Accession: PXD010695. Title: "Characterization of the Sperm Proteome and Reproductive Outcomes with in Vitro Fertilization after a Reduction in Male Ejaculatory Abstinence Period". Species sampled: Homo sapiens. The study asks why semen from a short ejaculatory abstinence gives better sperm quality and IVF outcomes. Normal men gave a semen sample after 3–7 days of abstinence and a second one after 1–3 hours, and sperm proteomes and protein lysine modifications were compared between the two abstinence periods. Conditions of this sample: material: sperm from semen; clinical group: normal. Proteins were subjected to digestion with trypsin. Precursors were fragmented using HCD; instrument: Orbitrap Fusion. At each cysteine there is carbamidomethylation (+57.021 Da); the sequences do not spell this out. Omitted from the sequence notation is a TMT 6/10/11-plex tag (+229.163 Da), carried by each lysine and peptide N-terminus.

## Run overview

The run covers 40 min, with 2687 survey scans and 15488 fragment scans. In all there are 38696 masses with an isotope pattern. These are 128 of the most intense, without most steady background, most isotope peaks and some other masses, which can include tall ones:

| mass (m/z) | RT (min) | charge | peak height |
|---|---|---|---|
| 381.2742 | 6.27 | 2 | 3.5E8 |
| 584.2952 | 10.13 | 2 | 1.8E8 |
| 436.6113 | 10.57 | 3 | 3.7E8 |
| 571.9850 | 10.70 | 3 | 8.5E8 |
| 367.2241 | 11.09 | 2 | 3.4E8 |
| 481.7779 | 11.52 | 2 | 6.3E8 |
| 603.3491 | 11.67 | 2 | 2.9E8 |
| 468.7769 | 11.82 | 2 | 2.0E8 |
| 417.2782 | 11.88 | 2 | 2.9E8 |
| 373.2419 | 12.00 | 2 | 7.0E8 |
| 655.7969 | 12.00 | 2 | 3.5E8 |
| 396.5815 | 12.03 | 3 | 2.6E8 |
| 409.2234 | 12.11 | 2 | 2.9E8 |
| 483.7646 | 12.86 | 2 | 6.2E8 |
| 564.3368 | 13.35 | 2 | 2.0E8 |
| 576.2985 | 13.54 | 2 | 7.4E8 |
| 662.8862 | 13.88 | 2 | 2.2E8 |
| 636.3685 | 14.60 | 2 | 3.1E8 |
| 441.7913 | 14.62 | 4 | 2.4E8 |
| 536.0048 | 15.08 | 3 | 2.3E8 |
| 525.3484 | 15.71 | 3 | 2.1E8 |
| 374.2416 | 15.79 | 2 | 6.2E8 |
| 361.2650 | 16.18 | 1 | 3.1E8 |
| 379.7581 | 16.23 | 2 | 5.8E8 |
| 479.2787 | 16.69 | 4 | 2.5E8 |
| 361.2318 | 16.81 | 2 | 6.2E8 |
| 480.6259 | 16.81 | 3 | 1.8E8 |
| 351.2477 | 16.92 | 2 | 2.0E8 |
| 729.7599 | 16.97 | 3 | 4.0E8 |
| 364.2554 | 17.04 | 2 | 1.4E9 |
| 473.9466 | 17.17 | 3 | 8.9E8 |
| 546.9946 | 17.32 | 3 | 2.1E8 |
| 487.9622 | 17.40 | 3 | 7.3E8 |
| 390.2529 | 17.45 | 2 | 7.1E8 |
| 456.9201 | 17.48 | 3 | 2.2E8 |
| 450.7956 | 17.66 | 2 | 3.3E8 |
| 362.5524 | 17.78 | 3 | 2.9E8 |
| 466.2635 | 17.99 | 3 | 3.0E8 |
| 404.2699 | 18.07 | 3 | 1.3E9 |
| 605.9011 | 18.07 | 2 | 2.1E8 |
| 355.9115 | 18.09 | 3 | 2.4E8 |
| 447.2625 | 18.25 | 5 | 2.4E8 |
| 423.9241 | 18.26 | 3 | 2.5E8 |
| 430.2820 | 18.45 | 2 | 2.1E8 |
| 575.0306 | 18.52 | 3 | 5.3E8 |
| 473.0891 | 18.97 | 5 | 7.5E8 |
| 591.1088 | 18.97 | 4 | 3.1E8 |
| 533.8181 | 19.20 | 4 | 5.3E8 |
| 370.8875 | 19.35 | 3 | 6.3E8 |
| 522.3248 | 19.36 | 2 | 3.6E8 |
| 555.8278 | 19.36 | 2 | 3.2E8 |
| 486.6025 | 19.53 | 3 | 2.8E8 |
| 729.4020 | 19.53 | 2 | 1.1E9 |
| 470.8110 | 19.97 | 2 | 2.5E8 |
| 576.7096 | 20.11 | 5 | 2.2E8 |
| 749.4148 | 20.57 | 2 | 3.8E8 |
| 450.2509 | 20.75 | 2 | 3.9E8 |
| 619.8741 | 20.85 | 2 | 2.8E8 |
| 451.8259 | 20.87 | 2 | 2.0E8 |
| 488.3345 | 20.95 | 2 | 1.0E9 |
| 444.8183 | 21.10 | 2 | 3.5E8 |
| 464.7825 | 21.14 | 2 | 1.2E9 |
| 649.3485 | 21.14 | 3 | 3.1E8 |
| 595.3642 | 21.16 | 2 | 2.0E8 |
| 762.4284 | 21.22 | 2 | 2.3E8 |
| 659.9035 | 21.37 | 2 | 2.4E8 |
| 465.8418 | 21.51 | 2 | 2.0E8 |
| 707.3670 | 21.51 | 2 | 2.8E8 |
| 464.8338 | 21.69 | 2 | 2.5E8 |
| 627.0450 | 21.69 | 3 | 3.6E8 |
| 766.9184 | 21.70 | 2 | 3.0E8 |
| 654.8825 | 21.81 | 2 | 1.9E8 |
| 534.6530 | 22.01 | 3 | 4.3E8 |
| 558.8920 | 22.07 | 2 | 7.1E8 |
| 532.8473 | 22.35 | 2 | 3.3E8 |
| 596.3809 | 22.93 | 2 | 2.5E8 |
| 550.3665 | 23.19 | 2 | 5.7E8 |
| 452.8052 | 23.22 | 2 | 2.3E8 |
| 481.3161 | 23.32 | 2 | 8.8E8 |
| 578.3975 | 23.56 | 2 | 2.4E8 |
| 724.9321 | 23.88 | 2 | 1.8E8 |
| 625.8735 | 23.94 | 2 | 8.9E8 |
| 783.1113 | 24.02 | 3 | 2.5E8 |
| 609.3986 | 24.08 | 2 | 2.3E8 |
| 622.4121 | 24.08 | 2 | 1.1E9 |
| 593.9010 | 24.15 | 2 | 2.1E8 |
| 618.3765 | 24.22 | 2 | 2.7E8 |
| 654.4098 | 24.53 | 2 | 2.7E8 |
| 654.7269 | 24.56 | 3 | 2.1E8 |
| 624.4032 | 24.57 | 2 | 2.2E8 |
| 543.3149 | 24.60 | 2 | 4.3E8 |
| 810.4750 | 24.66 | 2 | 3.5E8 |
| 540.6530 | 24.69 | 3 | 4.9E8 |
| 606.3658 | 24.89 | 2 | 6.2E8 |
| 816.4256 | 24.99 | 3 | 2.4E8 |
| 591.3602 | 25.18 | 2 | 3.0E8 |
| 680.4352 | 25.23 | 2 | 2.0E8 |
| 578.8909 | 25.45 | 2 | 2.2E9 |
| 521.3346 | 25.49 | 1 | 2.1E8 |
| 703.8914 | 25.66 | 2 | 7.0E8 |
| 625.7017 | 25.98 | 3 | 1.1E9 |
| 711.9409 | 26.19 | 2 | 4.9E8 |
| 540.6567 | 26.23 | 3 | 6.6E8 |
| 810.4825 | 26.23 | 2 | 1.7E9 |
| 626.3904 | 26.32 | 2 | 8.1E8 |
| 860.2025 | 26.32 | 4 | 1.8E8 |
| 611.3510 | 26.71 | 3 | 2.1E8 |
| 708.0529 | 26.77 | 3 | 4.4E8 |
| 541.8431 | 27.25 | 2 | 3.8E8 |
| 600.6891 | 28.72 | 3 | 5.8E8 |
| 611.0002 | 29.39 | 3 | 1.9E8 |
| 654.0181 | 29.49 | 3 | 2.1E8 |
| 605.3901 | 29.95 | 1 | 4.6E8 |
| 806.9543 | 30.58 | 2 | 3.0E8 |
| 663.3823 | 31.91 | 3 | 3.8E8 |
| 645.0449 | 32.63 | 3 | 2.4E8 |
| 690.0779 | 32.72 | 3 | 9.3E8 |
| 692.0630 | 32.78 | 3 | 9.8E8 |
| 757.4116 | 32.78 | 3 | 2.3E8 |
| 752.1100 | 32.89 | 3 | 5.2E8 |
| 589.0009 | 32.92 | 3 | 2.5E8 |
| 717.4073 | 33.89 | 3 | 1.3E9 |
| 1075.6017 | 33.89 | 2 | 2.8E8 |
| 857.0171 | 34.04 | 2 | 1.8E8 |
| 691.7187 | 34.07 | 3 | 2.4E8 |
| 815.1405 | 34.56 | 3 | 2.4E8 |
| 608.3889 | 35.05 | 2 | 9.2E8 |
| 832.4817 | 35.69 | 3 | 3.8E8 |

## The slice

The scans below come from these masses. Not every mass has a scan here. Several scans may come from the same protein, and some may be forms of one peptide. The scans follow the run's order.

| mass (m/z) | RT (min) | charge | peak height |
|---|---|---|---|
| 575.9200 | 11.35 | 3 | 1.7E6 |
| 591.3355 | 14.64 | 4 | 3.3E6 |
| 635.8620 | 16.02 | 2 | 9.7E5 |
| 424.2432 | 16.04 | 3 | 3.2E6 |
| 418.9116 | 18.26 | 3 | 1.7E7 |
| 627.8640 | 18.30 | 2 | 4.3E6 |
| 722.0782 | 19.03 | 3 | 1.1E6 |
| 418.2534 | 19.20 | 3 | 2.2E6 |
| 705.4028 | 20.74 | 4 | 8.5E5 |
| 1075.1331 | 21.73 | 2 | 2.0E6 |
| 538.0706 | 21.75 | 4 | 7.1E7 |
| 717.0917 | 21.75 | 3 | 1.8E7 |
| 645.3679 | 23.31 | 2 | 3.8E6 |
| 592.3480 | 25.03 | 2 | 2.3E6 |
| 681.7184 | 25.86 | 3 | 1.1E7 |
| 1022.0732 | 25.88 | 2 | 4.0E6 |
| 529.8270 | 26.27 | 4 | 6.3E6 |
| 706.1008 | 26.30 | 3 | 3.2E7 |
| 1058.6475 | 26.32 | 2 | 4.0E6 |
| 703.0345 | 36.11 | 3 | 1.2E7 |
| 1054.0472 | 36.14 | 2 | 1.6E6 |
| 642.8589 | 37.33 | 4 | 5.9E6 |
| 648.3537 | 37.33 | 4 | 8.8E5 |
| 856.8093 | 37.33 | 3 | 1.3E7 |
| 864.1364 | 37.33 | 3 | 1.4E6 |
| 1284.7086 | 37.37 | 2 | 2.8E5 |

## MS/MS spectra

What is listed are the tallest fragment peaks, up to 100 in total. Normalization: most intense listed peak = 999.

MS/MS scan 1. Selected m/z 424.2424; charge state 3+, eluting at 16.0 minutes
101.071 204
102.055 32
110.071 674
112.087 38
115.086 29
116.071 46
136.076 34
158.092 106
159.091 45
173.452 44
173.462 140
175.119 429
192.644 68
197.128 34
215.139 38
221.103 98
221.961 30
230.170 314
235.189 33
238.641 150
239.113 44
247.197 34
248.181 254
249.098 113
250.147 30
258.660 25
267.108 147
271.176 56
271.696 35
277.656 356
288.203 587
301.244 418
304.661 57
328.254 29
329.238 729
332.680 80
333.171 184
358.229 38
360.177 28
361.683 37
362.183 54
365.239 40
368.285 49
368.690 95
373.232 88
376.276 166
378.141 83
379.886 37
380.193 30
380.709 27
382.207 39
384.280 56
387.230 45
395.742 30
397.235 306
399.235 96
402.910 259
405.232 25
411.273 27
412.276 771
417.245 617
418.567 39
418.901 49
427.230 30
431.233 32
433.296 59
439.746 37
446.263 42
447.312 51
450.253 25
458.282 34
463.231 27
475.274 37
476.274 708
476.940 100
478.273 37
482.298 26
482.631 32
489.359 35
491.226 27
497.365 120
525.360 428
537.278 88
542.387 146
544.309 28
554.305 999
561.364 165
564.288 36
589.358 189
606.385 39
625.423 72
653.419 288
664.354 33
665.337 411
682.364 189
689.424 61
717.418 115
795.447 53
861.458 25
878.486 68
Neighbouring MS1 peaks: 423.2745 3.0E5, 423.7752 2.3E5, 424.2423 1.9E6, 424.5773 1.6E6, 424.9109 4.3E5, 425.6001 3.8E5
Fragment assignments: 175.119 (y1 +R), 288.203 (y2 +L), 417.245 (y3 +E), 554.305 (y4 +H), 277.656 (y4^2+), 682.364 (y5 +Q), 795.447 (y6 +L), 329.238 (b1 +V), 476.274 (b2 +M(ox)), 589.358 (b3 +L), 717.418 (b4 +Q), 158.092 (y1-17), 271.176 (y2-17), 399.235 (y3-18), 537.278 (y4-17), 664.354 (y5-18), 665.337 (y5-17), 332.680 (y5-18^2+), 333.171 (y5-17^2+), 878.486 (y7-64), 463.231 (y7-17^2+), 412.276 (b2-64), 525.360 (b3-64), 653.419 (b4-64), 301.244 (a1), 561.364 (a3), 689.424 (a4), 402.910 (precursor-64^3+), 418.567 (precursor-17^3+), 239.113 (int(HE-28)), 249.098 (int(HE-18)), 267.108 (int(HE)), 362.183 (int(HEL-18)), 380.193 (int(HEL)), 101.071 (Imm-Q), 102.055 (Imm-E), 110.071 (Imm-H), 112.087 (Imm-R-17), 230.170 (tag ion), 418.901 (precursor-17^3+ isotope)
Ranking:
1. VM(ox)LQHELR 0.99
Source protein: Proteasome activator complex subunit 4 (PSME4, Q14997)

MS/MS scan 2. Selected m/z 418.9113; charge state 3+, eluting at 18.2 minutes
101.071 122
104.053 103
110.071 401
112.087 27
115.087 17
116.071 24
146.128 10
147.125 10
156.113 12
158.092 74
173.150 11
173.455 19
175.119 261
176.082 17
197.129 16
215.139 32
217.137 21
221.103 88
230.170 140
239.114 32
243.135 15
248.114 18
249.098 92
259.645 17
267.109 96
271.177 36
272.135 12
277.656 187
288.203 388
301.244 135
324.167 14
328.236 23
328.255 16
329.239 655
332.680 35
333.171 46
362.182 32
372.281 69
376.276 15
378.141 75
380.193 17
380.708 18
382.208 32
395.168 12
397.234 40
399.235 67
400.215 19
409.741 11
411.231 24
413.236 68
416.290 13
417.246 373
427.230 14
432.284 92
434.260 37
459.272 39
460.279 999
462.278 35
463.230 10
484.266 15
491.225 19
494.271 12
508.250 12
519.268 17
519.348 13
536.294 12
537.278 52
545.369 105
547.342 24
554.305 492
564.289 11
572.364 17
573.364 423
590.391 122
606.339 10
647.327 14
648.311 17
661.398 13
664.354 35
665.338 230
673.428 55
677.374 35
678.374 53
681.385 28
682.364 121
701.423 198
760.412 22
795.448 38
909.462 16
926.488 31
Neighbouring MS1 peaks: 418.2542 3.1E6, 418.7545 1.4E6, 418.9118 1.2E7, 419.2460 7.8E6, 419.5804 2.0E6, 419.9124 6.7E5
Compared with scan 1, this peptide measures about 15.99 Da lighter. The peaks in common include that scan's b1, y1, y2, y3, y4, y4^2+, y5 and y6. Shifted by that mass: that scan's b2 to 460.279, b3 to 573.364, b4 to 701.423.
Fragment assignments: 175.119 (y1 +R), 288.203 (y2 +L), 417.246 (y3 +E), 554.305 (y4 +H), 277.656 (y4^2+), 682.364 (y5 +Q), 795.448 (y6 +L), 926.488 (y7 +M), 329.239 (b1 +V), 460.279 (b2 +M), 573.364 (b3 +L), 701.423 (b4 +Q), 484.266 (b6^2+ +HE), 158.092 (y1-17), 271.177 (y2-17), 399.235 (y3-18), 400.215 (y3-17), 536.294 (y4-18), 537.278 (y4-17), 664.354 (y5-18), 665.338 (y5-17), 332.680 (y5-18^2+), 333.171 (y5-17^2+), 909.462 (y7-17), 411.231 (b5-17^2+), 301.244 (a1), 432.284 (a2), 545.369 (a3), 673.428 (a4), 413.236 (precursor-17^3+), 215.139 (int(EL-28)), 239.114 (int(HE-28)), 243.135 (int(EL)), 249.098 (int(HE-18)), 267.109 (int(HE)), 362.182 (int(HEL-18)), 380.193 (int(HEL)), 395.168 (int(QHE)), 508.250 (int(LQHE)), 101.071 (Imm-Q), 104.053 (Imm-M), 110.071 (Imm-H), 112.087 (Imm-R-17), 230.170 (tag ion)
Ranking:
1. VMLQHELR 0.99
Source protein: Proteasome activator complex subunit 4 (PSME4, Q14997)

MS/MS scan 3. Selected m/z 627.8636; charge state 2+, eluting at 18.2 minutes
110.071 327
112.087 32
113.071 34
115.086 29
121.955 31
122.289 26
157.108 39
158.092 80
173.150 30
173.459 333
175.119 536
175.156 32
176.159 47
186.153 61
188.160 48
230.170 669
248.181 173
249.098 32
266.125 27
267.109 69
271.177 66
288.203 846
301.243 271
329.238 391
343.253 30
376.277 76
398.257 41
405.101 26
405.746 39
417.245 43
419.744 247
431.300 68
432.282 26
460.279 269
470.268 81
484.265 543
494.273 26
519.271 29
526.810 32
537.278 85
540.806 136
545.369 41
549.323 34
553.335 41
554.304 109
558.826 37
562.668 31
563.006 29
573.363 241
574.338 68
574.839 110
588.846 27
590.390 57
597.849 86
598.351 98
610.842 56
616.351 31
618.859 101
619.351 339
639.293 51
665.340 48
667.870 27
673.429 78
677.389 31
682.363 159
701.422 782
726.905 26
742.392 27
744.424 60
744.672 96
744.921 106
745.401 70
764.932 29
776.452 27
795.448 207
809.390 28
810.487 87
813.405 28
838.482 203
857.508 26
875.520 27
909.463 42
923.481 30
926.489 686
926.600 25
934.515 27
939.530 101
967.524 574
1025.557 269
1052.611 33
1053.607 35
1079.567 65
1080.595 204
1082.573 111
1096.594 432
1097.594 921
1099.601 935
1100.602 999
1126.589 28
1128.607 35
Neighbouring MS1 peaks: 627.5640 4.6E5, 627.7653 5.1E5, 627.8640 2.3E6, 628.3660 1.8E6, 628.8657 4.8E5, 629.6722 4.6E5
The same neutral mass as scan 2, in a different charge state and at about the same time. Shared peaks include scan 2's b6^2+, y1, y2, y3, y4, y5, y6 and y7.
Fragment assignments: 175.119 (y1 +R), 288.203 (y2 +L), 417.245 (y3 +E), 554.304 (y4 +H), 682.363 (y5 +Q), 795.448 (y6 +L), 926.489 (y7 +M), 329.238 (b1 +V), 460.279 (b2 +M), 573.363 (b3 +L), 701.422 (b4 +Q), 838.482 (b5 +H), 419.744 (b5^2+), 967.524 (b6 +E), 484.265 (b6^2+), 540.806 (b7^2+ +L), 157.108 (y1-18), 158.092 (y1-17), 271.177 (y2-17), 537.278 (y4-17), 665.340 (y5-17), 909.463 (y7-17), 301.243 (a1), 432.282 (a2), 545.369 (a3), 673.429 (a4), 810.487 (a5), 939.530 (a6), 618.859 (precursor-18^2+), 619.351 (precursor-17^2+), 249.098 (int(HE-18)), 266.125 (int(QH)), 267.109 (int(HE)), 110.071 (Imm-H), 112.087 (Imm-R-17), 230.170 (tag ion)
Ranking:
1. VMLQHELR 0.99
Source protein: Proteasome activator complex subunit 4 (PSME4, Q14997)

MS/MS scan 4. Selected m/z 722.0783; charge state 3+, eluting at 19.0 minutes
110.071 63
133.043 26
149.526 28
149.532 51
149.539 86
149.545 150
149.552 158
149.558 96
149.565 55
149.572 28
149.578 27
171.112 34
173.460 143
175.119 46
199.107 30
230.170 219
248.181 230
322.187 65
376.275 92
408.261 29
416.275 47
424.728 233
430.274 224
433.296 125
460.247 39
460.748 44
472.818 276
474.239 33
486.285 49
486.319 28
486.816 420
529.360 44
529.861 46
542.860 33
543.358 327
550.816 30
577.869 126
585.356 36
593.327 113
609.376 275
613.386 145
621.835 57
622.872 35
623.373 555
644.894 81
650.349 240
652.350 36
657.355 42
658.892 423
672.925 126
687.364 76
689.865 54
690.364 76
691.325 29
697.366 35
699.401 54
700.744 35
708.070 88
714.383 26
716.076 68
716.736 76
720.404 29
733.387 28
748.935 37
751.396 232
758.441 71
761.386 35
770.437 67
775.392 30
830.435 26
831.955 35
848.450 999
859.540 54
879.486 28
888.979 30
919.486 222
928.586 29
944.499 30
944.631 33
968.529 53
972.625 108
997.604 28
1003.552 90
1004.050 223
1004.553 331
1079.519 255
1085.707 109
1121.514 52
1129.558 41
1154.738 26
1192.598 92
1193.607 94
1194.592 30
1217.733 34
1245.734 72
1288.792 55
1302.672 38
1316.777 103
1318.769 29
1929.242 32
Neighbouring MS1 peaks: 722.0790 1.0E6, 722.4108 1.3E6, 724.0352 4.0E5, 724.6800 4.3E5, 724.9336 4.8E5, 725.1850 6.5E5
Fragment assignments: 376.275 (y1 +K), 433.296 (y2 +G), 593.327 (y3 +C), 650.349 (y4 +G), 751.396 (y5 +T), 848.450 (y6 +P), 424.728 (y6^2+), 919.486 (y7 +A), 460.247 (y7^2+), 1079.519 (y8 +C), 1192.598 (y9 +I), 859.540 (b4), 430.274 (b4^2+), 972.625 (b5 +I), 486.816 (b5^2+), 1085.707 (b6 +I), 543.358 (b6^2+), 1245.734 (b7 +C), 623.373 (b7^2+), 1316.777 (b8 +A), 658.892 (b8^2+), 733.387 (y5-18), 830.435 (y6-18), 748.935 (b10-18^2+), 944.631 (a5), 716.076 (precursor-18^3+), 171.112 (int(PT-28)), 199.107 (int(PT)), 133.043 (Imm-C(cam)), 230.170 (tag ion), 460.748 (y7^2+ isotope), 1193.607 (y9 isotope)
Ranking:
1. GKNTIICAPTGCGK 0.99
Source protein: Antiviral innate immune response receptor RIG-I (RIGI, O95786)

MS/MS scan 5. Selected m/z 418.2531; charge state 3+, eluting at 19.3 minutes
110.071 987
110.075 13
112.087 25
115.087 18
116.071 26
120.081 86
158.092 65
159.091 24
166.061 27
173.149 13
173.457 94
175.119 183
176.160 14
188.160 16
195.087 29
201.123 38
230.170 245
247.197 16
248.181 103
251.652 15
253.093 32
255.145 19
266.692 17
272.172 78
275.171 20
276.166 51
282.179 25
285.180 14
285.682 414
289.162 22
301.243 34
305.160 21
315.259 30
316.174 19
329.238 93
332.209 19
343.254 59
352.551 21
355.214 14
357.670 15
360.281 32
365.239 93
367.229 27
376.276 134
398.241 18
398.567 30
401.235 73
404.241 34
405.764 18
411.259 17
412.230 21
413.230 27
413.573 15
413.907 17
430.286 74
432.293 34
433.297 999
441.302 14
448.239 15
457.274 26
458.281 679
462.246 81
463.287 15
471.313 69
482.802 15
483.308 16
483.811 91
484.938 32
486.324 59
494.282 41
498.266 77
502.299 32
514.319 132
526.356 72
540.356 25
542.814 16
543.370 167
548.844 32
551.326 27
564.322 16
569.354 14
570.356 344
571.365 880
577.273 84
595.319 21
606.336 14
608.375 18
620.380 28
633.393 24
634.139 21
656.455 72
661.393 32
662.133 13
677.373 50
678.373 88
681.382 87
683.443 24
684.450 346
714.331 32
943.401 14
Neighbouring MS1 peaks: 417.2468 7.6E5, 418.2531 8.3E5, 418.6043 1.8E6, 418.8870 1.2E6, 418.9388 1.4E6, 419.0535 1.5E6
Fragment assignments: none made
Ranking: unknown

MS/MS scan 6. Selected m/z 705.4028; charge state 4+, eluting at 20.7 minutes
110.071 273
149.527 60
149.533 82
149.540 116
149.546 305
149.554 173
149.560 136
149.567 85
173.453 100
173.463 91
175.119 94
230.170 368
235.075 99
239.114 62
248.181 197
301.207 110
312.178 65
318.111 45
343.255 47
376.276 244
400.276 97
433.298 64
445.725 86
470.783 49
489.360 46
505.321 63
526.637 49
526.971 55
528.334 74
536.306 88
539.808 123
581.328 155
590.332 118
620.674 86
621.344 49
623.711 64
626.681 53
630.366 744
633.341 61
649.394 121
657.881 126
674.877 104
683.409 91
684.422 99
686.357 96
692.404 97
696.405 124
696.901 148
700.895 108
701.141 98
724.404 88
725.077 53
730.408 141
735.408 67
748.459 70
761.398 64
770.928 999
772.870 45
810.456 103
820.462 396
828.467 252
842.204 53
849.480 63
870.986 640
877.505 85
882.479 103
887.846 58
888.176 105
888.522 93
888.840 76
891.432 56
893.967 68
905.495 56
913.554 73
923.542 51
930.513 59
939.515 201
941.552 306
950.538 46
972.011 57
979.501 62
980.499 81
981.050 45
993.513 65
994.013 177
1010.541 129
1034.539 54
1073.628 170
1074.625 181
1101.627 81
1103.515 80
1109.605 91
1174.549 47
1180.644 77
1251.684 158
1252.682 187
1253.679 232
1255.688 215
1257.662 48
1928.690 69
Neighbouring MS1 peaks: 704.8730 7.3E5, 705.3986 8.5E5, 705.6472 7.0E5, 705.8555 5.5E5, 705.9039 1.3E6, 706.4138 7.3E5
Fragment assignments: 376.276 (y1 +K), 433.298 (y2 +G), 692.404 (y4 +CV), 1101.627 (y8), 657.881 (y10^2+ +GR), 770.928 (y12^2+ +PE), 820.462 (y13^2+ +V), 870.986 (y14^2+ +T), 939.515 (y15^2+ +H), 626.681 (y15^3+), 730.408 (y18^3+ +PTI), 343.255 (b1 +I), 630.366 (b4 +ATD), 828.467 (b6 +PT), 941.552 (b7 +I), 539.808 (b8^2+ +H), 590.332 (b9^2+ +T), 930.513 (y15-18^2+), 810.456 (b6-18), 923.542 (b7-18), 581.328 (b9-18^2+), 913.554 (a7), 700.895 (precursor-18^4+), 701.141 (precursor-17^4+), 239.114 (int(HT)), 110.071 (Imm-H), 230.170 (tag ion)
Ranking:
1. IATDPTIHTVPEGRPVNVCVGK 0.90
Source protein: Alpha-1,2-mannosyltransferase ALG9 (ALG9, Q9H6U8)
Looks chimeric with: AVQFTEEK/2 at m/z 705.41, with 400.276 (b2), 505.321 (y2), 528.334 (b3), 735.408 (y4), 882.479 (y5), 905.495 (b6), 1010.541 (y6), 1034.539 (b7), 1109.605 (y7)

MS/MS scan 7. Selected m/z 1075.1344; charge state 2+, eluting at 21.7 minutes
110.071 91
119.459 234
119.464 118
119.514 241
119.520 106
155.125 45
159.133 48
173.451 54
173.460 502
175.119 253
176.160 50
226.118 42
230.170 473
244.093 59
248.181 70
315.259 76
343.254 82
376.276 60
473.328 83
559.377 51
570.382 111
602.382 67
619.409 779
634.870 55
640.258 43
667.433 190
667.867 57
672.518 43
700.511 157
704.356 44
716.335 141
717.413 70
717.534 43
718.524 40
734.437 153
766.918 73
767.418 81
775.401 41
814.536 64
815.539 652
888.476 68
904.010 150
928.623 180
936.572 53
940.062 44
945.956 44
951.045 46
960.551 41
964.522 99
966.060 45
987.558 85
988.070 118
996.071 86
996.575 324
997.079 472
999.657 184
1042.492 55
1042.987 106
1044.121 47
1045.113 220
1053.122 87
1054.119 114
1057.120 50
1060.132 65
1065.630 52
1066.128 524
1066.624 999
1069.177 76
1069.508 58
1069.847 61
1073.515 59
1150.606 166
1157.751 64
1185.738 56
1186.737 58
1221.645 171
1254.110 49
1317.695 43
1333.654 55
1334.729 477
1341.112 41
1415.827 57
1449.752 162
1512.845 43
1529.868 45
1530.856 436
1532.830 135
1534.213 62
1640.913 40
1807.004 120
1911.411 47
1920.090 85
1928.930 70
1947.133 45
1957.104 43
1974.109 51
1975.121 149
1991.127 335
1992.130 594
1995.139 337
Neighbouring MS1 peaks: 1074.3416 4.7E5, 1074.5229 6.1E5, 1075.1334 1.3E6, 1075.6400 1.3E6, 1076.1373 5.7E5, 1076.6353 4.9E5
Fragment assignments: 175.119 (y1 +R), 619.409 (y3 +SK), 734.437 (y4 +D), 964.522 (y6 +TE), 1150.606 (y7 +W), 1221.645 (y8 +A), 1334.729 (y9 +I), 667.867 (y9^2+), 1449.752 (y10 +D), 1807.004 (y11 +K), 904.010 (y11^2+), 343.254 (b1 +I), 700.511 (b2 +K), 815.539 (b3 +D), 928.623 (b4 +I), 999.657 (b5 +A), 1185.738 (b6 +W), 1415.827 (b8 +TE), 1530.856 (b9 +D), 988.070 (b11^2+ +SK), 602.382 (y3-17), 717.413 (y4-17), 1317.695 (y9-17), 1512.845 (b9-18), 315.259 (a1), 672.518 (a2), 1157.751 (a6), 1066.128 (precursor-18^2+), 1066.624 (precursor-17^2+), 230.170 (tag ion), 1186.737 (b6 isotope)
Ranking:
1. IKDIAWTEDSKR 0.99
Source protein: WD repeat-containing protein 1 (WDR1, O75083)

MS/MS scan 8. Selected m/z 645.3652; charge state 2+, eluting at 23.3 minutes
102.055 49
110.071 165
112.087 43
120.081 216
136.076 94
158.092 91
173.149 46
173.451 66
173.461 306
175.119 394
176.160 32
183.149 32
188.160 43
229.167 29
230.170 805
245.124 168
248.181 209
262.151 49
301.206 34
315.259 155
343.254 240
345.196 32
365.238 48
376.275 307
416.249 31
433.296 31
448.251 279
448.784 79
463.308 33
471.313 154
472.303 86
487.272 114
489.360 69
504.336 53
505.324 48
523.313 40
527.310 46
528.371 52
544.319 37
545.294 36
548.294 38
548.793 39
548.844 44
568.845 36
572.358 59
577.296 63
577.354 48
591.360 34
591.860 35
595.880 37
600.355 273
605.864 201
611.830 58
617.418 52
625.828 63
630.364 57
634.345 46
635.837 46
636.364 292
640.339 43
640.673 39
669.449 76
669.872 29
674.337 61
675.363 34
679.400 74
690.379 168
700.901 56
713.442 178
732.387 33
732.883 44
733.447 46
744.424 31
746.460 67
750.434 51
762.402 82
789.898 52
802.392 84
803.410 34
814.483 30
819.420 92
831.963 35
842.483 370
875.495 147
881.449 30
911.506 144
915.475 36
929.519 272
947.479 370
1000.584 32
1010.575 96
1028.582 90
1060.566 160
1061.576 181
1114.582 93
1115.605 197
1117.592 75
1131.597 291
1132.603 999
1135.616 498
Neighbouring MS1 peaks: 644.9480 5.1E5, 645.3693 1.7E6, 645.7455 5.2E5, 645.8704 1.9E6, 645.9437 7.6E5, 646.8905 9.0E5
Fragment assignments: 175.119 (y1 +R), 262.151 (y2 +S), 448.251 (y4 +SV), 577.296 (y5 +E), 690.379 (y6 +L), 819.420 (y7 +E), 947.479 (y8 +Q), 343.254 (b1 +L), 471.313 (b2 +Q), 600.355 (b3 +E), 713.442 (b4 +L), 842.483 (b5 +E), 929.519 (b6 +S), 1028.582 (b7 +V), 1115.605 (b8 +S), 158.092 (y1-17), 245.124 (y2-17), 802.392 (y7-17), 911.506 (b6-18), 1010.575 (b7-18), 315.259 (a1), 572.358 (a3), 814.483 (a5), 1000.584 (a7), 636.364 (precursor-18^2+), 102.055 (Imm-E), 112.087 (Imm-R-17), 230.170 (tag ion)
Ranking:
1. LQELESVSR 0.99
Source protein: Antiviral innate immune response receptor RIG-I (RIGI, O95786)

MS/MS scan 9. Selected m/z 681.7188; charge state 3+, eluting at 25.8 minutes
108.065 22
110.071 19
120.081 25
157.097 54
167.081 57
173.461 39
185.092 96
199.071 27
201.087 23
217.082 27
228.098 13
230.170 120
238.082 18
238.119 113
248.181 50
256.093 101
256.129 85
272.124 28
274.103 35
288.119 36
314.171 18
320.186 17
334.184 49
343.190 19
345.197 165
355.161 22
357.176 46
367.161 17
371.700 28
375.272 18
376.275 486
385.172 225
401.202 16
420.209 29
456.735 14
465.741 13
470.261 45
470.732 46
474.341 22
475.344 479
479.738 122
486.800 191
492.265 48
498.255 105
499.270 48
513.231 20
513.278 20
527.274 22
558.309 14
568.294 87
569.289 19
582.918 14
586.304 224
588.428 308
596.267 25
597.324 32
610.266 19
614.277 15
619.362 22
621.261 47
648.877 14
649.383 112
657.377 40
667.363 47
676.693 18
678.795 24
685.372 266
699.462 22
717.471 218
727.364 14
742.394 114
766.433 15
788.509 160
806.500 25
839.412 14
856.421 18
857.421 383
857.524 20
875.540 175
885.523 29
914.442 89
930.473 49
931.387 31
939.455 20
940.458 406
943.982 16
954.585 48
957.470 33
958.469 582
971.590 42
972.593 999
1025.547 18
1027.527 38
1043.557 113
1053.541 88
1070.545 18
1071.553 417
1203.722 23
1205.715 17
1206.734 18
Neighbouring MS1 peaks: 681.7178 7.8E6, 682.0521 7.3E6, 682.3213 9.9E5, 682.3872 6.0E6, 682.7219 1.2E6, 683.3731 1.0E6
Fragment assignments: 376.275 (y1 +K), 475.344 (y2 +V), 588.428 (y3 +L), 717.471 (y4 +E), 788.509 (y5 +A), 875.540 (y6 +S), 972.593 (y7 +P), 486.800 (y7^2+), 345.197 (b1 +D), 499.270 (b3 +PG), 586.304 (b4 +S), 685.372 (b5 +V), 742.394 (b6 +G), 857.421 (b7 +D), 958.469 (b8 +T), 1071.553 (b9 +I), 699.462 (y4-18), 857.524 (y6-18), 954.585 (y7-18), 568.294 (b4-18), 667.363 (b5-18), 839.412 (b7-18), 940.458 (b8-18), 1053.541 (b9-18), 558.309 (a4), 657.377 (a5), 930.473 (a8), 1043.557 (a9), 157.097 (int(VG)), 167.081 (int(PS-18)), 185.092 (int(PS)), 199.071 (int(DT-18)), 201.087 (int(AE)), 217.082 (int(DT)), 238.119 (int(PSA-18)), 256.093 (int(GDT-18)), 256.129 (int(PSA)), 272.124 (int(VGD)), 274.103 (int(GDT)), 288.119 (int(SAE)), 314.171 (int(AEL)), 385.172 (int(PSAE)), 401.202 (int(SAEL)), 498.255 (int(PSAEL)), 513.231 (int(PGSVGD)), 597.324 (int(PSAELV)), 230.170 (tag ion)
Ranking:
1. DPGSVGDTIPSAELVK 0.99
Source protein: Proteasome activator complex subunit 4 (PSME4, Q14997)

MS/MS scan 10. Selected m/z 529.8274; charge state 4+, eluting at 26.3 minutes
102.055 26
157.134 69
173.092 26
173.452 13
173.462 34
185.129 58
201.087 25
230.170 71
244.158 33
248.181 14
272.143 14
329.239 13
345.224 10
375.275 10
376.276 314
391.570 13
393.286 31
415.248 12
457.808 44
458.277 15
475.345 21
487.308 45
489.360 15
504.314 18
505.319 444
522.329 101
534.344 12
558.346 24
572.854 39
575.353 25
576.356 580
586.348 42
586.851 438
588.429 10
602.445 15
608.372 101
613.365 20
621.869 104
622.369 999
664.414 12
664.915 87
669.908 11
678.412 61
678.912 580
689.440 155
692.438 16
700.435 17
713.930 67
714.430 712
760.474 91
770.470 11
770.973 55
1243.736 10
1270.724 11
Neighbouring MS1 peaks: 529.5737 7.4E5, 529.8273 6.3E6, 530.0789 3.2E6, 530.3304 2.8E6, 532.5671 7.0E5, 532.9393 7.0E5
Fragment assignments: 376.276 (y1 +K), 505.319 (y2 +E), 576.356 (y3 +A), 689.440 (y4 +L), 345.224 (y4^2+), 760.474 (y5 +A), 329.239 (b1 +V), 393.286 (b3^2+ +VK), 457.808 (b4^2+ +E), 522.329 (b5^2+ +E), 586.851 (b6^2+ +E), 1243.736 (b7 +A), 622.369 (b7^2+), 678.912 (b8^2+ +I), 714.430 (b9^2+ +A), 770.973 (b10^2+ +L), 487.308 (y2-18), 244.158 (y2-18^2+), 558.346 (y3-18), 613.365 (b7-18^2+), 669.908 (b8-18^2+), 157.134 (int(AI-28)), 173.092 (int(EA-28)), 185.129 (int(AI)), 201.087 (int(EA)), 102.055 (Imm-E), 230.170 (tag ion)
Ranking:
1. VVKEEEAIALAEK 0.99
Source protein: Ras-related protein Rab-27A (RAB27A, P51159)

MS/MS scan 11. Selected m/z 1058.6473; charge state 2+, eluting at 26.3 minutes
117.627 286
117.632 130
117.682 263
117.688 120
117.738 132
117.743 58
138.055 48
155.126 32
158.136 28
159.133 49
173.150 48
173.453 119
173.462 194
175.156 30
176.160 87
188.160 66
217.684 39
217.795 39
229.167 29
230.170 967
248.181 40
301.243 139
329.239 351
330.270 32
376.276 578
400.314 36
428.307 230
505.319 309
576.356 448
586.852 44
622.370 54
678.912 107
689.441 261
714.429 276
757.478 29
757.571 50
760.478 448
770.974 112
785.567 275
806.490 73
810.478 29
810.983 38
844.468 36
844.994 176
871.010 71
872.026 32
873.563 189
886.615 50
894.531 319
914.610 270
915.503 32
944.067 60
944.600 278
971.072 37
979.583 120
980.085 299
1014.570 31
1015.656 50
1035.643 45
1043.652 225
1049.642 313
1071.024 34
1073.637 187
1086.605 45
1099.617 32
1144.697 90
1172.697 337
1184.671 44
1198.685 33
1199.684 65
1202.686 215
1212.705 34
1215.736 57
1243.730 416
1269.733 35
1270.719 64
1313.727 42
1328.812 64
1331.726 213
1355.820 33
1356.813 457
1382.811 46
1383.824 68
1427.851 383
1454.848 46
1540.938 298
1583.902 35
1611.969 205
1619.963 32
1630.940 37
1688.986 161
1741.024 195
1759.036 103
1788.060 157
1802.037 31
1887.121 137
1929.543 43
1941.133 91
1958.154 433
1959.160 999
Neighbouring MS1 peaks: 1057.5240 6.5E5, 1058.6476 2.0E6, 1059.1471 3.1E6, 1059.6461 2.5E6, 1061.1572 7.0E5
Same neutral mass as scan 10, at another charge and at about the same time. Shared peaks include that scan's b8^2+, b9^2+, b10^2+, y1, y2, y3, y4 and y5.
Fragment assignments: 376.276 (y1 +K), 505.319 (y2 +E), 576.356 (y3 +A), 689.441 (y4 +L), 760.478 (y5 +A), 873.563 (y6 +I), 944.600 (y7 +A), 1073.637 (y8 +E), 1202.686 (y9 +E), 1331.726 (y10 +E), 1688.986 (y11 +K), 844.994 (y11^2+), 1788.060 (y12 +V), 894.531 (y12^2+), 329.239 (b1 +V), 428.307 (b2 +V), 785.567 (b3 +K), 914.610 (b4 +E), 1043.652 (b5 +E), 1172.697 (b6 +E), 586.852 (b6^2+), 1243.730 (b7 +A), 622.370 (b7^2+), 1356.813 (b8 +I), 678.912 (b8^2+), 1427.851 (b9 +A), 714.429 (b9^2+), 1540.938 (b10 +L), 770.974 (b10^2+), 1611.969 (b11 +A), 806.490 (b11^2+), 1741.024 (b12 +E), 871.010 (b12^2+), 1184.671 (y9-18), 1313.727 (y10-18), 301.243 (a1), 400.314 (a2), 757.571 (a3), 886.615 (a4), 1015.656 (a5), 1144.697 (a6), 1215.736 (a7), 1049.642 (precursor-18^2+), 230.170 (tag ion)
Ranking:
1. VVKEEEAIALAEK 0.99
Source protein: Ras-related protein Rab-27A (RAB27A, P51159)

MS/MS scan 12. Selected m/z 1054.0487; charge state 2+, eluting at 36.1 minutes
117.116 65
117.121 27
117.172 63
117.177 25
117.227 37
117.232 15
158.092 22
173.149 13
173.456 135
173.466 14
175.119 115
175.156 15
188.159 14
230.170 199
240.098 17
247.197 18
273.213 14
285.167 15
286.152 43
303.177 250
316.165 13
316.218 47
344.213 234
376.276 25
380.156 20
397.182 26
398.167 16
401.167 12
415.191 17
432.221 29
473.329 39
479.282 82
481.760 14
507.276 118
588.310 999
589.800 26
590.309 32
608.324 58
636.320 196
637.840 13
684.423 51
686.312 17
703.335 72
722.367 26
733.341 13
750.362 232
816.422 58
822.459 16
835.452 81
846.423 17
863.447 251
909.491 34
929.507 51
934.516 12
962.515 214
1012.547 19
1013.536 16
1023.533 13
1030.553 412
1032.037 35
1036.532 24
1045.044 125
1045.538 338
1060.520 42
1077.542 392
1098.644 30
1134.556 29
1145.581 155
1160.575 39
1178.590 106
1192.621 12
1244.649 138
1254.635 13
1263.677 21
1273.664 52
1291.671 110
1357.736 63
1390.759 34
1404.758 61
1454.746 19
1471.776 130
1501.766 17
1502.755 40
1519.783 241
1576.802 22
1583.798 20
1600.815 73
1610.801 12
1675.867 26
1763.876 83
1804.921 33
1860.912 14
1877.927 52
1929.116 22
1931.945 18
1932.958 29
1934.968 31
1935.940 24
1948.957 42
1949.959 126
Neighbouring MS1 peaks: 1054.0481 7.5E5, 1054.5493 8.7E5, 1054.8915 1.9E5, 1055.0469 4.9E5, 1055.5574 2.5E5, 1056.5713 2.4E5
Fragment assignments: 175.119 (y1 +R), 303.177 (y2 +Q), 432.221 (y3 +E), 588.310 (y5 +GV), 703.335 (y6 +D), 816.422 (y7 +L), 929.507 (y8 +L), 1030.553 (y9 +T), 1145.581 (y10 +D), 1244.649 (y11 +V), 1357.736 (y12 +L), 1471.776 (y13 +N), 1600.815 (y14 +E), 1763.876 (y15 +Y), 344.213 (b1 +N), 507.276 (b2 +Y), 636.320 (b3 +E), 750.362 (b4 +N), 863.447 (b5 +L), 962.515 (b6 +V), 1077.542 (b7 +D), 1178.590 (b8 +T), 1291.671 (b9 +L), 1404.758 (b10 +L), 1519.783 (b11 +D), 1576.802 (b12 +G), 1675.867 (b13 +V), 1804.921 (b14 +E), 158.092 (y1-17), 285.167 (y2-18), 286.152 (y2-17), 415.191 (y3-17), 686.312 (y6-17), 1012.547 (y9-18), 1013.536 (y9-17), 1454.746 (y13-17), 1583.798 (y14-17), 733.341 (b4-17), 846.423 (b5-17), 1060.520 (b7-17), 1160.575 (b8-18), 1273.664 (b9-18), 1501.766 (b11-18), 1502.755 (b11-17), 316.218 (a1), 479.282 (a2), 608.324 (a3), 722.367 (a4), 835.452 (a5), 934.516 (a6), 1263.677 (a9), 1045.044 (precursor-18^2+), 1045.538 (precursor-17^2+), 401.167 (int(DGVE)), 230.170 (tag ion)
Ranking:
1. NYENLVDTLLDGVEQR 0.99
Source protein: Proteasome activator complex subunit 4 (PSME4, Q14997)

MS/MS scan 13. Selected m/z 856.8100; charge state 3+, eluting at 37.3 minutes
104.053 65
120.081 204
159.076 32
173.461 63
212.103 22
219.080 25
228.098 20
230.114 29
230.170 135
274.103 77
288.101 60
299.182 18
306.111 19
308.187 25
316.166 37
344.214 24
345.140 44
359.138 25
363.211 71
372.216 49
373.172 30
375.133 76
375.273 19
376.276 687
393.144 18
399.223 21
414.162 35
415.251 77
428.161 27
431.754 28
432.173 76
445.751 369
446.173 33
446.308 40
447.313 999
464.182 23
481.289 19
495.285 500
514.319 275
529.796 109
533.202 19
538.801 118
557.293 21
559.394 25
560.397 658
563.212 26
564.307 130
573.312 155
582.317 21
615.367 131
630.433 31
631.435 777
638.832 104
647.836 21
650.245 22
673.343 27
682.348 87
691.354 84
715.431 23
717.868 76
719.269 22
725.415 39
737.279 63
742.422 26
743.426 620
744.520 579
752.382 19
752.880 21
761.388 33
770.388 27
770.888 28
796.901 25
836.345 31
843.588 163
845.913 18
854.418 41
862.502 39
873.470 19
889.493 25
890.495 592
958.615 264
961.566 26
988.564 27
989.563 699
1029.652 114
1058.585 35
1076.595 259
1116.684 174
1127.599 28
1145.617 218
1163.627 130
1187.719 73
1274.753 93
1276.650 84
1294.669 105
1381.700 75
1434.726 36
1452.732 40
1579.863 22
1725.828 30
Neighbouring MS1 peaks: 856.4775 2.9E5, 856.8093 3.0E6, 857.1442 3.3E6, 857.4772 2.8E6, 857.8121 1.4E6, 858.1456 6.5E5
Fragment assignments: 376.276 (y1 +K), 447.313 (y2 +A), 560.397 (y3 +L), 631.435 (y4 +A), 744.520 (y5 +L), 843.588 (y6 +V), 958.615 (y7 +D), 1029.652 (y8 +A), 1116.684 (y9 +S), 1187.719 (y10 +A), 1274.753 (y11 +S), 1579.863 (y14 +SSM), 344.214 (b1 +N), 415.251 (b2 +A), 514.319 (b3 +V), 615.367 (b4 +T), 743.426 (b5 +Q), 890.495 (b6 +F), 989.563 (b7 +V), 1076.595 (b8 +S), 1163.627 (b9 +S), 1294.669 (b10 +M), 1381.700 (b11 +S), 1452.732 (b12 +A), 1725.828 (b15 +SAD), 725.415 (b5-18), 873.470 (b6-17), 1058.585 (b8-18), 1145.617 (b9-18), 1276.650 (b10-18), 1434.726 (b12-18), 715.431 (a5), 862.502 (a6), 961.566 (a7), 159.076 (int(SA)), 212.103 (int(TQ-18)), 219.080 (int(SM)), 230.114 (int(TQ)), 274.103 (int(SAD)), 288.101 (int(SSM-18)), 306.111 (int(SSM)), 345.140 (int(ASAD)), 373.172 (int(SADV)), 393.144 (int(SSMS)), 399.223 (int(ADVL)), 104.053 (Imm-M), 120.081 (Imm-F), 230.170 (tag ion)
Ranking:
1. NAVTQFVSSMSASADVLALAK 0.99
Source protein: Cytochrome b-c1 complex subunit Rieske, mitochondrial (UQCRFS1, P47985) (or a close relative)

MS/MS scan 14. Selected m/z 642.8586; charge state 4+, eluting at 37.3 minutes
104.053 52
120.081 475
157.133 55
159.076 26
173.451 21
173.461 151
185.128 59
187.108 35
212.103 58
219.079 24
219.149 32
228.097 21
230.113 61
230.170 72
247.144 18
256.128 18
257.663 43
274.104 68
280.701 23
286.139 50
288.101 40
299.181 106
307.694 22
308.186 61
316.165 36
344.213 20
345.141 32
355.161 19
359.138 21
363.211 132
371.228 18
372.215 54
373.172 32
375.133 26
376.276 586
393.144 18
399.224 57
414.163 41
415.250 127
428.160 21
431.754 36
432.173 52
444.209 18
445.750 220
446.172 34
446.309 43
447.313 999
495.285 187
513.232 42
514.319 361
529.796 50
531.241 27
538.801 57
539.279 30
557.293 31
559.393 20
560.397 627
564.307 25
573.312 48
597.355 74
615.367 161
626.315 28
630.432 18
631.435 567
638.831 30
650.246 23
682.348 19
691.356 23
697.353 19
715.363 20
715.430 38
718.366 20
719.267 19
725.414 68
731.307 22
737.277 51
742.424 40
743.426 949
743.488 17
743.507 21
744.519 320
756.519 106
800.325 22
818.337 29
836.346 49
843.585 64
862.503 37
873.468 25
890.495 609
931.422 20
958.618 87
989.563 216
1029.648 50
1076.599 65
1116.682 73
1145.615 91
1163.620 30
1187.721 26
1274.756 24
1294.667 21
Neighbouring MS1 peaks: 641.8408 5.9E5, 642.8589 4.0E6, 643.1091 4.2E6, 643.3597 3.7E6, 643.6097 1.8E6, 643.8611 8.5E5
Same neutral mass as scan 13, at another charge and at about the same time. The peaks in common include that scan's y4, y5, y6, y7, y8, y9, y10 and y11.
Fragment assignments: 376.276 (y1 +K), 447.313 (y2 +A), 560.397 (y3 +L), 280.701 (y3^2+), 631.435 (y4 +A), 744.519 (y5 +L), 843.585 (y6 +V), 958.618 (y7 +D), 1029.648 (y8 +A), 1116.682 (y9 +S), 1187.721 (y10 +A), 1274.756 (y11 +S), 344.213 (b1 +N), 415.250 (b2 +A), 514.319 (b3 +V), 615.367 (b4 +T), 743.426 (b5 +Q), 890.495 (b6 +F), 989.563 (b7 +V), 1076.599 (b8 +S), 1163.620 (b9 +S), 1294.667 (b10 +M), 597.355 (b4-18), 725.414 (b5-18), 873.468 (b6-17), 1145.615 (b9-18), 715.430 (a5), 862.503 (a6), 157.133 (int(LA-28)), 159.076 (int(SA)), 185.128 (int(LA)), 187.108 (int(VS)), 212.103 (int(TQ-18)), 219.079 (int(SM)), 219.149 (int(FV-28)), 230.113 (int(TQ)), 247.144 (int(FV)), 274.104 (int(SAD)), 286.139 (int(ADV)), 345.141 (int(ASAD)), 373.172 (int(SADV)), 393.144 (int(SSMS)), 399.224 (int(ADVL)), 104.053 (Imm-M), 120.081 (Imm-F), 230.170 (tag ion)
Ranking:
1. NAVTQFVSSMSASADVLALAK 0.99
Source protein: Cytochrome b-c1 complex subunit Rieske, mitochondrial (UQCRFS1, P47985) (or a close relative)

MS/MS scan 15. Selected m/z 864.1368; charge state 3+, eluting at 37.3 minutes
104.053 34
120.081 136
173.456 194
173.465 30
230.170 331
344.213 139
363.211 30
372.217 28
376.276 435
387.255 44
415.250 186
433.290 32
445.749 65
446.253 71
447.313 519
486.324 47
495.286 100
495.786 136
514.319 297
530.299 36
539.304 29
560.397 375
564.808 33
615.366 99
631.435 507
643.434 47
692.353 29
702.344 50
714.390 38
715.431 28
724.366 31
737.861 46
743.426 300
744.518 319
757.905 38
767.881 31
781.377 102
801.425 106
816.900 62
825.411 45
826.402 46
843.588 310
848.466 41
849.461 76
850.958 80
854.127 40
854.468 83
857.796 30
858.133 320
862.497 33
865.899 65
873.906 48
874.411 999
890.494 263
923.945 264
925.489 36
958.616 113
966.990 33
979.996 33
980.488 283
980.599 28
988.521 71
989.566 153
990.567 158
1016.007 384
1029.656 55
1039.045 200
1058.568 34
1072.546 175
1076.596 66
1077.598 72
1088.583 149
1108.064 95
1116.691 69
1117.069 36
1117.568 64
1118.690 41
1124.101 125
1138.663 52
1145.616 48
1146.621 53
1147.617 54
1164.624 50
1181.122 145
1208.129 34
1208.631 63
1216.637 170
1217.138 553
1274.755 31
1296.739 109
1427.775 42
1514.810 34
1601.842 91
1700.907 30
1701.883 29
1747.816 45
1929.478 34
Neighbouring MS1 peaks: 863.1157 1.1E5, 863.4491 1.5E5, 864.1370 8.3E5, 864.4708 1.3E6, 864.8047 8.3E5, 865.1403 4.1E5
Relative to scan 13, the neutral mass is about 21.98 Da heavier. Recurring here: that scan's b7, b8, y1, y2, y3, y4, y5 and y6. Moved by the same mass: that scan's b15 to 1747.816, y7 to 980.599, y9 to 1138.663, y11 to 1296.739, y14 to 1601.842.
Fragment assignments: 376.276 (y1 +K), 447.313 (y2 +A), 560.397 (y3 +L), 631.435 (y4 +A), 744.518 (y5 +L), 843.588 (y6 +V), 980.599 (y7 +D(na)), 1138.663 (y9 +SA), 1296.739 (y11 +SA), 1427.775 (y12 +M), 714.390 (y12^2+), 1514.810 (y13 +S), 757.905 (y13^2+), 1601.842 (y14 +S), 801.425 (y14^2+), 1700.907 (y15 +V), 850.958 (y15^2+), 988.521 (y17^2+ +QF), 1039.045 (y18^2+ +T), 1088.583 (y19^2+ +V), 1124.101 (y20^2+ +A), 344.213 (b1 +N), 415.250 (b2 +A), 514.319 (b3 +V), 615.366 (b4 +T), 743.426 (b5 +Q), 890.494 (b6 +F), 989.566 (b7 +V), 1076.596 (b8 +S), 1747.816 (b15), 1145.616 (b9-18), 387.255 (a2), 486.324 (a3), 715.431 (a5), 862.497 (a6), 858.133 (precursor-18^3+), 104.053 (Imm-M), 120.081 (Imm-F), 230.170 (tag ion), 990.567 (b7 isotope), 1077.598 (b8 isotope), 1146.621 (b9-18 isotope), 1147.617 (b9-18 2nd isotope)
Ranking:
1. NAVTQFVSSMSASADVLALAK plus a sodium ion in place of a proton (+21.982 Da), site not determined 0.90
Source protein: Cytochrome b-c1 complex subunit Rieske, mitochondrial (UQCRFS1, P47985) (or a close relative)

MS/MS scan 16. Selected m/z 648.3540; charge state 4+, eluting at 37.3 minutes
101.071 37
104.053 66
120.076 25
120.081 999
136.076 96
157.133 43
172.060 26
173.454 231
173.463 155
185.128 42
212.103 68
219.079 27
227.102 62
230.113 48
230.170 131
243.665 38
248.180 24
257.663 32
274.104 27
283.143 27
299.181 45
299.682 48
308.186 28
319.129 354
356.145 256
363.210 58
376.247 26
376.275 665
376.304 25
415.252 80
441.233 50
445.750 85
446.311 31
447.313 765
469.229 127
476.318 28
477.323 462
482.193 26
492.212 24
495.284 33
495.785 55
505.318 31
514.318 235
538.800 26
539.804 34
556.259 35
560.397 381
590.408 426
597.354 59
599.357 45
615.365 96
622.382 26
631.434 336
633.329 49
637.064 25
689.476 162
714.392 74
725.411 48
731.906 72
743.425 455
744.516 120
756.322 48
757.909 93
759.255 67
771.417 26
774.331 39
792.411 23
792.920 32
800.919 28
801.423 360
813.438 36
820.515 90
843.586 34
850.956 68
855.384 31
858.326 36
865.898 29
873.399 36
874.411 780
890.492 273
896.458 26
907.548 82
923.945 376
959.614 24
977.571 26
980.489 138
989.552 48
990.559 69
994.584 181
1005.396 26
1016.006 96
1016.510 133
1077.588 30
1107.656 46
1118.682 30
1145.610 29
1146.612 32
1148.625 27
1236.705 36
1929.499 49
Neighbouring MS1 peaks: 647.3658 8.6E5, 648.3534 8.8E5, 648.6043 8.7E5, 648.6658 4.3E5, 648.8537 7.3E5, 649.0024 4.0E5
The same neutral mass as scan 15, at another charge and at about the same time. Recurring here: scan 15's y3, y4, y5, y6, y12^2+, y13^2+, y14^2+ and y15^2+.
Fragment assignments: 376.275 (y1 +K), 447.313 (y2 +A), 560.397 (y3 +L), 631.434 (y4 +A), 744.516 (y5 +L), 843.586 (y6 +V), 714.392 (y12^2+), 757.909 (y13^2+ +S), 801.423 (y14^2+ +S), 850.956 (y15^2+ +V), 415.252 (b2 +NA), 514.318 (b3 +V), 615.365 (b4 +T), 743.425 (b5 +Q), 890.492 (b6 +F), 989.552 (b7 +V), 792.411 (y14-18^2+), 597.354 (b4-18), 725.411 (b5-18), 1145.610 (b9-18), 157.133 (int(LA-28)), 185.128 (int(LA)), 212.103 (int(TQ-18)), 219.079 (int(SM)), 230.113 (int(TQ)), 101.071 (Imm-Q), 104.053 (Imm-M), 120.081 (Imm-F), 230.170 (tag ion), 1146.612 (b9-18 isotope)
Ranking:
1. NAVTQFVSSMSASADVLALAK with a sodium ion in place of a proton (+21.982 Da) (unlocalised) 0.90
Source protein: Cytochrome b-c1 complex subunit Rieske, mitochondrial (UQCRFS1, P47985) (or a close relative)

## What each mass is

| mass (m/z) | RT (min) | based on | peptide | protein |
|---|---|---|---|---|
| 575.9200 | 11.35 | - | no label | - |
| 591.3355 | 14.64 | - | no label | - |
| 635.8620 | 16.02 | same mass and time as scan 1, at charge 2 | VM(ox)LQHELR | PSME4 |
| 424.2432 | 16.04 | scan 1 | VM(ox)LQHELR | PSME4 |
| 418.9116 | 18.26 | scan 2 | VMLQHELR | PSME4 |
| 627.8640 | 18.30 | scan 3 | VMLQHELR | PSME4 |
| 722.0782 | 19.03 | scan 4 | GKNTIICAPTGCGK | RIGI |
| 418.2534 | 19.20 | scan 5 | no label | - |
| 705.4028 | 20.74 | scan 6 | IATDPTIHTVPEGRPVNVCVGK | ALG9 |
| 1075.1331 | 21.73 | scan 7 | IKDIAWTEDSKR | WDR1 |
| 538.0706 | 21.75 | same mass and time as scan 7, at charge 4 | IKDIAWTEDSKR | WDR1 |
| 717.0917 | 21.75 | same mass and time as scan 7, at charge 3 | IKDIAWTEDSKR | WDR1 |
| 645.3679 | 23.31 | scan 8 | LQELESVSR | RIGI |
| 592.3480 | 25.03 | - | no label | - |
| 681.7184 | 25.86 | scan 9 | DPGSVGDTIPSAELVK | PSME4 |
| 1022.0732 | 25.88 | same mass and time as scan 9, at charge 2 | DPGSVGDTIPSAELVK | PSME4 |
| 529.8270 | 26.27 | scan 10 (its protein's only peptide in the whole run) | VVKEEEAIALAEK | RAB27A (rests on one peptide) |
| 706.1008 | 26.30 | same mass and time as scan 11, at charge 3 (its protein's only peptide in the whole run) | VVKEEEAIALAEK | RAB27A (rests on one peptide) |
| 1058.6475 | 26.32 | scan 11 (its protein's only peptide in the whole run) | VVKEEEAIALAEK | RAB27A (rests on one peptide) |
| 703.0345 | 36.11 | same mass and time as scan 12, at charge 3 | NYENLVDTLLDGVEQR | PSME4 |
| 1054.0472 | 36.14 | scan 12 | NYENLVDTLLDGVEQR | PSME4 |
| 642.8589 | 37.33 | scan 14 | NAVTQFVSSMSASADVLALAK | UQCRFS1 (or a close relative) |
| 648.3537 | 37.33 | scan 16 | NAVTQFVSSMSASADVLALAK plus a sodium ion in place of a proton (+21.982 Da), site not determined | UQCRFS1 (or a close relative) |
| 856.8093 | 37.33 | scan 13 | NAVTQFVSSMSASADVLALAK | UQCRFS1 (or a close relative) |
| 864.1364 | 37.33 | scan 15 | NAVTQFVSSMSASADVLALAK, carrying a sodium ion in place of a proton (+21.982 Da) at an undetermined site | UQCRFS1 (or a close relative) |
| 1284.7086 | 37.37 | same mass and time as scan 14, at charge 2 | NAVTQFVSSMSASADVLALAK | UQCRFS1 (or a close relative) |

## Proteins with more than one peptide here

- Scans 1, 2, 3, 9 and 12: 3 peptides of Proteasome activator complex subunit 4 (PSME4, Q14997). These scans cover residues 944-951, 1142-1157 and 1743-1758 of its 1843 residues.
- Scans 4 and 8: 2 peptides of Antiviral innate immune response receptor RIG-I (RIGI, O95786). These scans cover residues 257-270 and 594-602 of its 925 residues.